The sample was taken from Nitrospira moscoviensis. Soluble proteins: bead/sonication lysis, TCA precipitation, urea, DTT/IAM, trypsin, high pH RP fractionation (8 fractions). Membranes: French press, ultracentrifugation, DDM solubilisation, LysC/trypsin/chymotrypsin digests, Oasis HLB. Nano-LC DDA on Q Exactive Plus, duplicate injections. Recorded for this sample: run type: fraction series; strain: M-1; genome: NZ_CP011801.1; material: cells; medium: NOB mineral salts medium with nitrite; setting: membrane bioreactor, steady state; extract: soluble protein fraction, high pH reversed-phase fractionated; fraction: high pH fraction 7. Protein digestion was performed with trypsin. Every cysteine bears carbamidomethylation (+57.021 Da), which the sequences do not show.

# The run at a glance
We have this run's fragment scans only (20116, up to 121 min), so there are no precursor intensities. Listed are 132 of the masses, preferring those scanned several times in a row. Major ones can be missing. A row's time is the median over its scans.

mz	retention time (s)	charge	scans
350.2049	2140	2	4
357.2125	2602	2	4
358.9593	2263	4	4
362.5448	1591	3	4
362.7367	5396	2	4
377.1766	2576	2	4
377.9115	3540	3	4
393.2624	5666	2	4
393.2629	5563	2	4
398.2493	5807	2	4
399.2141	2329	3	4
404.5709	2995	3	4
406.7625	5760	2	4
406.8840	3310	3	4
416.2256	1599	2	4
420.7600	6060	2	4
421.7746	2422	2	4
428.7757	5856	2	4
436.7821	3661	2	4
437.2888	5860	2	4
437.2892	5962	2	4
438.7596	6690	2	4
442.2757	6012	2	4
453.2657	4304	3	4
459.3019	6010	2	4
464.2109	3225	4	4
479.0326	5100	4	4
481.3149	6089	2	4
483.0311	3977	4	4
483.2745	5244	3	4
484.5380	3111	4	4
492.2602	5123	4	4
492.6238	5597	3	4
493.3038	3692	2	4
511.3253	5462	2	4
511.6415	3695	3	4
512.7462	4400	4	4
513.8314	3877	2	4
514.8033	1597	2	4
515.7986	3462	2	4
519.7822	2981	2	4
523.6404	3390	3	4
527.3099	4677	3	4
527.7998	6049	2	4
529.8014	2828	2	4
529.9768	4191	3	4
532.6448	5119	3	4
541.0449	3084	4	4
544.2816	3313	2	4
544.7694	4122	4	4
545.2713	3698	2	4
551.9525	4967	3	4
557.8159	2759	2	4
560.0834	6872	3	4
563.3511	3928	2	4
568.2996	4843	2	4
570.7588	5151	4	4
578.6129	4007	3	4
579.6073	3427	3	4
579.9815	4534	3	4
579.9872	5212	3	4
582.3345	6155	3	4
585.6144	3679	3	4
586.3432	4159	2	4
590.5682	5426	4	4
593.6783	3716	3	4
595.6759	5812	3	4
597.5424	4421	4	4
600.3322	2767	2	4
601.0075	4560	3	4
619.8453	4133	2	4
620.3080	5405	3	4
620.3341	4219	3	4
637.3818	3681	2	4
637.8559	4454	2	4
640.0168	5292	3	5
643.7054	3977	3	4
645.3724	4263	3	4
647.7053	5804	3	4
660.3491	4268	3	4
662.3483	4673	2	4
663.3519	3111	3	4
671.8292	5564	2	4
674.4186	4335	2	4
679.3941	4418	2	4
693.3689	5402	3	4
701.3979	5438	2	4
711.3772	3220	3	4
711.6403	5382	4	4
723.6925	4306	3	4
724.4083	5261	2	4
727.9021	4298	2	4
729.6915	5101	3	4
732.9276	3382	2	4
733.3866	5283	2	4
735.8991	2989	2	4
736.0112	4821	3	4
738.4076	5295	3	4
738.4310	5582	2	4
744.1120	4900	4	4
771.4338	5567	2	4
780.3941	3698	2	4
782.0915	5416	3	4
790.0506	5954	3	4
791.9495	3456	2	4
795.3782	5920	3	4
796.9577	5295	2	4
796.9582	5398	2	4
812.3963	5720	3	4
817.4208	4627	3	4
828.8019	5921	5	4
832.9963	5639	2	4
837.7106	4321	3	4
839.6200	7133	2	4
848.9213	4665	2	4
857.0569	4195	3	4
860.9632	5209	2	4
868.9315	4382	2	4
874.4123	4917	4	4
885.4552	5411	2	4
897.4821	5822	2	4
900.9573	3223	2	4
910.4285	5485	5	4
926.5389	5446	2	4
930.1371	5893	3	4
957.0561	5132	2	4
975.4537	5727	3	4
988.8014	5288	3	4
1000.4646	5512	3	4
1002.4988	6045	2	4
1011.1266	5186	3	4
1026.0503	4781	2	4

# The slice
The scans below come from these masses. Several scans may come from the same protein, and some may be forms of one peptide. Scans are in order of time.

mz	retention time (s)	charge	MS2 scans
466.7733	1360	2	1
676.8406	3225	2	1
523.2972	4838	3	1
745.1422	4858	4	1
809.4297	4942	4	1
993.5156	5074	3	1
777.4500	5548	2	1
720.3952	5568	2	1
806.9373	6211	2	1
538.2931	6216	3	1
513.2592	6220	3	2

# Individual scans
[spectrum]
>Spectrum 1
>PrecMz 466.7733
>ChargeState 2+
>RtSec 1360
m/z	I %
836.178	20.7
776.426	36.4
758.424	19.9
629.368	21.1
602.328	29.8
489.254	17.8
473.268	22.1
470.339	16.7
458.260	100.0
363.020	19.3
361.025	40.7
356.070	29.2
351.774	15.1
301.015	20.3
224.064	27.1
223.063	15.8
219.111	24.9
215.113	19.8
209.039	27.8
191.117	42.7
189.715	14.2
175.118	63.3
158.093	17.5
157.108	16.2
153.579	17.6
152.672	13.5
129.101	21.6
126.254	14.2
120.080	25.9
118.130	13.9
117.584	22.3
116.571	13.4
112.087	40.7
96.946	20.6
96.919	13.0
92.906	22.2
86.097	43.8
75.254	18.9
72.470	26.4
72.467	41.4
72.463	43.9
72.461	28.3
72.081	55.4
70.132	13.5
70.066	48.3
Ions assigned:
mz,ion
72.081,imm. V
86.097,imm. L/I
112.087,imm. R-NH3
120.080,imm. F
157.108,y1-H2O
158.093,y1-NH3
175.118,y1
215.113,y2-NH3
458.260,precursor-NH3++
489.254,b5
602.328,b6
629.368,y7
758.424,b8
776.426,y8
Peptide: RFGGAIVGR [secure, 99%]

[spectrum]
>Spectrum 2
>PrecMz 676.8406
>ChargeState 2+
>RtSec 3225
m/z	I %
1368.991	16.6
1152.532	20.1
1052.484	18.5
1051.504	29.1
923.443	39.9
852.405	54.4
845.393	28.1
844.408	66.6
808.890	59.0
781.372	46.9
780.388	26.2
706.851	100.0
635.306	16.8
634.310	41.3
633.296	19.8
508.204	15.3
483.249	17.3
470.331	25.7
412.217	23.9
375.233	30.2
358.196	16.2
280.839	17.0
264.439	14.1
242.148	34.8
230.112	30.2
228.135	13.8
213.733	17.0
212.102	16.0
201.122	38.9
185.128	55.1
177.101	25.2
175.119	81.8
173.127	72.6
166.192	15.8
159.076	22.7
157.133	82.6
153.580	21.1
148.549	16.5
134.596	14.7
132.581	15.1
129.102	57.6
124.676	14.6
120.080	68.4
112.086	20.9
Ions assigned:
mz,ion
112.086,imm. R-NH3
120.080,imm. F
173.127,a2
175.119,y1
201.122,b2
212.102,TGA-H2O internal
230.112,TGA internal
375.233,y3
412.217,b5-H2O
483.249,b6-H2O
634.310,y6
781.372,y7
845.393,b10-H2O
852.405,y8
923.443,y9
1051.504,y11
1152.532,y12
Peptide: SLTGAAAFGSDSLR [secure, 99%]

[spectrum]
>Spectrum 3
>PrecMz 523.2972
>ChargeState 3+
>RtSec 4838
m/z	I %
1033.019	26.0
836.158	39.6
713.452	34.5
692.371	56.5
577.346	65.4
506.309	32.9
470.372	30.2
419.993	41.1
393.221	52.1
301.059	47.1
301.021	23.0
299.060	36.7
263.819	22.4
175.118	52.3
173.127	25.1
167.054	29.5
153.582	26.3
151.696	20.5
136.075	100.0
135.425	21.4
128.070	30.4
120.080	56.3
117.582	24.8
Ions assigned:
mz,ion
120.080,imm. F
136.075,imm. Y
175.118,y1
393.221,y3
506.309,y4
577.346,y5
692.371,y6
713.452,b7
Peptide: KLTVVTAYDALFAR [probable, 90%]

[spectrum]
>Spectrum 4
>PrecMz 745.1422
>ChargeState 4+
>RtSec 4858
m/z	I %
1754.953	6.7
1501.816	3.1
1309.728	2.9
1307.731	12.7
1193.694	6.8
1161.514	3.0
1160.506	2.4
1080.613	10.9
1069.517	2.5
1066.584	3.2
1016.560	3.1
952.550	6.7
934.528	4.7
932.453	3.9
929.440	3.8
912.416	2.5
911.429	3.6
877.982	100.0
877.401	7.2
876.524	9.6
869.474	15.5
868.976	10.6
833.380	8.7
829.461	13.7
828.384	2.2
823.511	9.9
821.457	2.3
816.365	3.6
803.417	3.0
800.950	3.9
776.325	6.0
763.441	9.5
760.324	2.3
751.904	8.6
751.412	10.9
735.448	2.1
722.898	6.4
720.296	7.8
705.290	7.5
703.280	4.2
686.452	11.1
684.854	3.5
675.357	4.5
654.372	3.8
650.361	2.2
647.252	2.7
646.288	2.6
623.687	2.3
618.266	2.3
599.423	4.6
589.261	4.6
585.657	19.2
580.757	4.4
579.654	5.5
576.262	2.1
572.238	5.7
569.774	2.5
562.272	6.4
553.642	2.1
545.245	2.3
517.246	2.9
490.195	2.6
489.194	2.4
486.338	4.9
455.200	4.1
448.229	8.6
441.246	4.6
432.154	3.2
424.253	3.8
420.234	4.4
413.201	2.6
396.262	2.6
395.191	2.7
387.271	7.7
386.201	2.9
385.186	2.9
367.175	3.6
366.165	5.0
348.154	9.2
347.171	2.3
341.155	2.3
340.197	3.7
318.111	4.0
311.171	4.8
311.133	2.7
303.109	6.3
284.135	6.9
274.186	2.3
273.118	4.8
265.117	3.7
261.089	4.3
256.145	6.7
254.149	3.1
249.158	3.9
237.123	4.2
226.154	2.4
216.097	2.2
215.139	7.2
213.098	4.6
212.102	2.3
Ions assigned:
mz,ion
215.139,b2
216.097,TN internal
237.123,TY-CO internal
254.149,PGV internal
261.089,ME internal
265.117,TY internal
273.118,TNG internal
274.186,y2
303.109,NGM internal
311.171,b3-H2O
318.111,GME internal
348.154,TTY-H2O internal
366.165,TTY internal
386.201,b4
387.271,y3
432.154,NGME internal
448.229,PGVGH internal
486.338,y4
517.246,b5
562.272,PGVGHN internal
585.657,y16+++
599.423,y5
646.288,b6
654.372,y11++
686.452,y6
722.898,y12++
751.412,y13++
800.950,y14++
823.511,y7
828.384,b8-H2O
829.461,y15++
868.976,y16-H2O++
869.474,y16-NH3++
877.982,y16++
929.440,b9-H2O
934.528,y17++
952.550,y8
1066.584,y19++
1069.517,b20-NH3++
1080.613,y9
1193.694,y10
1307.731,y11
1501.816,y13
1754.953,y16
Peptide: LTNGMEVTTYIPGVGHNLQEHSIVLVR [secure, 99%]

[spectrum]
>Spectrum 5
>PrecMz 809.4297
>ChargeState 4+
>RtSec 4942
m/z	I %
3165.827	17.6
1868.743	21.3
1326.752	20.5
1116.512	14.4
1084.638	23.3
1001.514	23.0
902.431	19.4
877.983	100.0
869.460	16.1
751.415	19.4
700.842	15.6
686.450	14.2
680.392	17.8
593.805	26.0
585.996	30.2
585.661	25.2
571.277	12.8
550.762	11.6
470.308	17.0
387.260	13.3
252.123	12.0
Ions assigned:
mz,ion
470.308,b4
585.661,y16+++
585.996,y16+++ 13C
686.450,y6
751.415,y13++
869.460,y16-NH3++
877.983,y16++
902.431,b8
1001.514,b9
Peptide: VRLTN(deam)GMEVTTYIPGVGHNLQEHSIVLVR with an M+1 precursor [uncertain, 60%]

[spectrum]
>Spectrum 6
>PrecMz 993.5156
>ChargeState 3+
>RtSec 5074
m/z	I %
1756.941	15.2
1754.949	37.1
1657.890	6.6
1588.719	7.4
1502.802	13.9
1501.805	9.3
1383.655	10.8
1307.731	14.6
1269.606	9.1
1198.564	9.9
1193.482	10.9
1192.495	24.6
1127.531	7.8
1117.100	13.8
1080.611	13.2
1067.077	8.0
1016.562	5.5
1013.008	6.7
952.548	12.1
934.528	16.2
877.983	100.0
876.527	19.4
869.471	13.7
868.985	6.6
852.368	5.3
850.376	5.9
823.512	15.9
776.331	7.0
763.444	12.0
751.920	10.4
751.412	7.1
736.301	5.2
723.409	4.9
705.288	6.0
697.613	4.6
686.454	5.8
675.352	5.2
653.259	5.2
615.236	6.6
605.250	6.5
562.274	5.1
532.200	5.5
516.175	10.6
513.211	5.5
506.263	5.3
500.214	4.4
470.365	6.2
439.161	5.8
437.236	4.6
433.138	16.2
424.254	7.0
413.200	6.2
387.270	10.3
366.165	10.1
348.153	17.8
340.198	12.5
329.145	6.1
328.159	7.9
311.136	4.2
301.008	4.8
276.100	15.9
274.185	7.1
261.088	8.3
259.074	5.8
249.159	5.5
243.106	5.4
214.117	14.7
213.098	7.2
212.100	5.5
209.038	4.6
Against scan 4, this peptide measures about 0.99 Da heavier. Shared peaks include that scan's y8, y9, y11, y13, y13++, y16, y16++ and y17++.
Ions assigned:
mz,ion
214.117,GVG internal
274.185,y2
348.153,TTY-H2O internal
366.165,TTY internal
387.270,y3
433.138,N(deam)GME internal
500.214,b5-H2O
562.274,PGVGHN internal
686.454,y6
751.412,y13++
751.920,y13++ 13C
823.512,y7
868.985,y16-H2O++
869.471,y16-NH3++
877.983,y16++
934.528,y17++
952.548,y8
1080.611,y9
1117.100,y20++
1307.731,y11
1501.805,y13
1502.802,y13 13C
1657.890,y15
1754.949,y16
Peptide: LTN(deam)GMEVTTYIPGVGHNLQEHSIVLVR [probable, 85%]; alternatively LTNGMEVTTYIPGVGHNLQEHSIVLVR with an M+1 precursor [outside chance, 5%]
A deamidated peptide is hard to tell from a heavier isotope of the unmodified one.

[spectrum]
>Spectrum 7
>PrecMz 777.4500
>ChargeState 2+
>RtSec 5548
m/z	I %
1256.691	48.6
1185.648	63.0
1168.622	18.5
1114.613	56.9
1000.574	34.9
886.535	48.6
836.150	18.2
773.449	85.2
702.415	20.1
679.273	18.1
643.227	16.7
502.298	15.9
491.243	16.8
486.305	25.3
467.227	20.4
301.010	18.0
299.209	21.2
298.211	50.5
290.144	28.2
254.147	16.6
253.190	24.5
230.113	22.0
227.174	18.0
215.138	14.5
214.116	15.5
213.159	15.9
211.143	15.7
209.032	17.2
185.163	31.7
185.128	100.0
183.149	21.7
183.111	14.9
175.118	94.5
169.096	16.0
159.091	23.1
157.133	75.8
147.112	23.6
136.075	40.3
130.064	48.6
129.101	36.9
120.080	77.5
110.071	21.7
Ions assigned:
mz,ion
157.133,a2
175.118,y1
185.128,b2
185.163,LV-CO internal
213.159,LV internal
227.174,LL internal
290.144,y2
298.211,b3
502.298,y4
702.415,y6
773.449,y7
886.535,y8
1000.574,y9
1114.613,y10
1168.622,y11-NH3
1185.648,y11
1256.691,y12
Peptide: ALLAANNLASLLVDR [secure, 99%]

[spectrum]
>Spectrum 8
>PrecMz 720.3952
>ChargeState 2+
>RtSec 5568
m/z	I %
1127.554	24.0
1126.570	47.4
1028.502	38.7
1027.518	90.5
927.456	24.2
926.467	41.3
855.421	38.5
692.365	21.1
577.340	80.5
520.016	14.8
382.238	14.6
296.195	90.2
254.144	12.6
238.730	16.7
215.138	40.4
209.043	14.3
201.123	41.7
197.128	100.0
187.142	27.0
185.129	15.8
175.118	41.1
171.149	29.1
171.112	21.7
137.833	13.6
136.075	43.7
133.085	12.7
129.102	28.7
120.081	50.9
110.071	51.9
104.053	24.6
Relative to scan 3, the neutral mass is about 128.09 Da lighter. Shared peaks include scan 3's y1, y5 and y6.
Ions assigned:
mz,ion
120.081,imm. F
136.075,imm. Y
175.118,y1
187.142,a2
197.128,b2-H2O
201.123,TV internal
215.138,b2
296.195,b3-H2O
577.340,y5
692.365,y6
855.421,y7
926.467,y8
1027.518,y9
1126.570,y10
Peptide: LTVVTAYDALFAR [secure, 99%]

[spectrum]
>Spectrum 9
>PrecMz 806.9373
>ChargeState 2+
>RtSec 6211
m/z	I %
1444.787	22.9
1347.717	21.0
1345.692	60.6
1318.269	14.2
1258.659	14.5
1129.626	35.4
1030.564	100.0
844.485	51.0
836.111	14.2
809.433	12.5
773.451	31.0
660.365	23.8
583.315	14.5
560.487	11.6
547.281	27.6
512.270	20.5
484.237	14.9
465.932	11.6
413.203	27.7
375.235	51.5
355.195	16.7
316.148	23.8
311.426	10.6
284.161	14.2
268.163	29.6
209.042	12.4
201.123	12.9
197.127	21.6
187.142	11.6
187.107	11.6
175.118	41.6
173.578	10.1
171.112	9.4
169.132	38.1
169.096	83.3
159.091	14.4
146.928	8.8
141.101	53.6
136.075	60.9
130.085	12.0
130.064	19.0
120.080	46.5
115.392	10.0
Ions assigned:
mz,ion
141.101,a2
159.091,imm. W
169.096,b2
169.132,PV-CO internal
171.112,IG internal
175.118,y1
187.107,VS internal
197.127,PV internal
201.123,LS internal
268.163,b3
284.161,PVS internal
316.148,VSE internal
355.195,b4
375.235,y3
413.203,PVSE internal
484.237,b5
512.270,PVSEV internal
547.281,y5
583.315,b6
660.365,y6
773.451,y7
844.485,y8
1030.564,y9
1129.626,y10
1258.659,y11
1345.692,y12
1444.787,y13
Peptide: APVSEVWALIGDLSR [secure, 99%]

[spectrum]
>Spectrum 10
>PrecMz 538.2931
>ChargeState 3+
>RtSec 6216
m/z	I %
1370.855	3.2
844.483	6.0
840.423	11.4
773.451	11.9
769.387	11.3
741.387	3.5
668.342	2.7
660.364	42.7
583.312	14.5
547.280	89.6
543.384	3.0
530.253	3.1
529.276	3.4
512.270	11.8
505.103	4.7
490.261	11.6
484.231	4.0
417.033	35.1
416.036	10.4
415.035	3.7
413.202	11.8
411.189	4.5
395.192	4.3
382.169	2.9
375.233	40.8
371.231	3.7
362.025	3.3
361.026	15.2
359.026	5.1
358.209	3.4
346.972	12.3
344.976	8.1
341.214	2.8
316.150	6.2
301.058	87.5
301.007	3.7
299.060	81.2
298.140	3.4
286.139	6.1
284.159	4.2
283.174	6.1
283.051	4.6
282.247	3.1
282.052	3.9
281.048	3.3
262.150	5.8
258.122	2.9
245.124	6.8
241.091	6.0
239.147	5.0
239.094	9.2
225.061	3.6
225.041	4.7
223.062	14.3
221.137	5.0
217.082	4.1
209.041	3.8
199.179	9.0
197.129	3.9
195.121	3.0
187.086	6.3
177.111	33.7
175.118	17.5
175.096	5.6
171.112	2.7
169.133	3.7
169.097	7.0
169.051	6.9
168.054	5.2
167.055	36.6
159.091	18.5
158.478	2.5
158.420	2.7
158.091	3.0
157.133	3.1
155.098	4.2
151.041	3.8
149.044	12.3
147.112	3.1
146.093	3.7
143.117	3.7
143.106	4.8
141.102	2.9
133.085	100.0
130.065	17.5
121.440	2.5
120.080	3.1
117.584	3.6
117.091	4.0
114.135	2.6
Same neutral mass as scan 9, at another charge and at about the same time. The peaks in common include scan 9's b5, b6, y1, y3, y5, y6, y7 and y8.
Ions assigned:
mz,ion
141.102,a2
158.091,y1-NH3
159.091,imm. W
169.097,b2
175.118,y1
245.124,y2-NH3
262.150,y2
284.159,PVS internal
286.139,IGD internal
298.140,VSE-H2O internal
316.150,VSE internal
358.209,y3-NH3
375.233,y3
413.202,PVSE internal
484.231,b5
490.261,y4
512.270,PVSEV internal
529.276,y5-H2O
530.253,y5-NH3
547.280,y5
583.312,b6
660.364,y6
741.387,a7
769.387,b7
773.451,y7
840.423,b8
844.483,y8
Peptide: APVSEVWALIGDLSR [secure, 99%]

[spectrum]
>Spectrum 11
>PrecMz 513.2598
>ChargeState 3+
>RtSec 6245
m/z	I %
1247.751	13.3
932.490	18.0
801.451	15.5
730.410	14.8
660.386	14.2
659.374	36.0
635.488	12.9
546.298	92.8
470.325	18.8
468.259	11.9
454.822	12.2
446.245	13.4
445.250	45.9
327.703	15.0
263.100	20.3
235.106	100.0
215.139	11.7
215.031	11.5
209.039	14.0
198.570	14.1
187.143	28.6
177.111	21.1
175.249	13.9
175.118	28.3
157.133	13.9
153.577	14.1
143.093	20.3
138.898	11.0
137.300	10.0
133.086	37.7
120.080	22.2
Ions assigned:
mz,ion
120.080,imm. F
175.118,y1
187.143,TI-CO internal
215.139,TI internal
235.106,a2
263.100,b2
445.250,y4
546.298,y5
659.374,y6
730.410,y7
801.451,y8
932.490,y9
Peptide: DFETIMAALTGNVR [secure, 99%]

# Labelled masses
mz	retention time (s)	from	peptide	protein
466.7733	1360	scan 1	RFGGAIVGR	Coenzyme Q-binding protein COQ10 START domain-containing protein (A0A0K2GHU2)
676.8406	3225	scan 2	SLTGAAAFGSDSLR	Uncharacterized protein (A0A0K2GHH2)
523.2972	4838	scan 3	KLTVVTAYDALFAR	panB
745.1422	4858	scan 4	LTNGMEVTTYIPGVGHNLQEHSIVLVR	rpsL
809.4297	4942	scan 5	VRLTN(deam)GMEVTTYIPGVGHNLQEHSIVLVR with an M+1 precursor (uncertain)	rpsL, if the peptide is right
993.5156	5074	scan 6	LTN(deam)GMEVTTYIPGVGHNLQEHSIVLVR	rpsL
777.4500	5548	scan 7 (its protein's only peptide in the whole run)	ALLAANNLASLLVDR	Uncharacterized protein (A0A0K2GJV5) (rests on one peptide)
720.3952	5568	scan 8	LTVVTAYDALFAR	panB
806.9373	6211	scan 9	APVSEVWALIGDLSR	Coenzyme Q-binding protein COQ10 START domain-containing protein (A0A0K2GHU2)
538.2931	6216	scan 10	APVSEVWALIGDLSR	Coenzyme Q-binding protein COQ10 START domain-containing protein (A0A0K2GHU2)
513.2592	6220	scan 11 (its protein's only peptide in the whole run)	DFETIMAALTGNVR	mltC (rests on one peptide)

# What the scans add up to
- Scans 1, 9 and 10: 2 peptides of Coenzyme Q-binding protein COQ10 START domain-containing protein (NITMOv2_4138, A0A0K2GHU2). These scans cover residues 71-85 and 200-208 of its 212 residues.
- Scans 3 and 8: 2 peptides of 3-methyl-2-oxobutanoate hydroxymethyltransferase (panB, A0A0K2G807). These scans cover residues 14-27 of its 261 residues.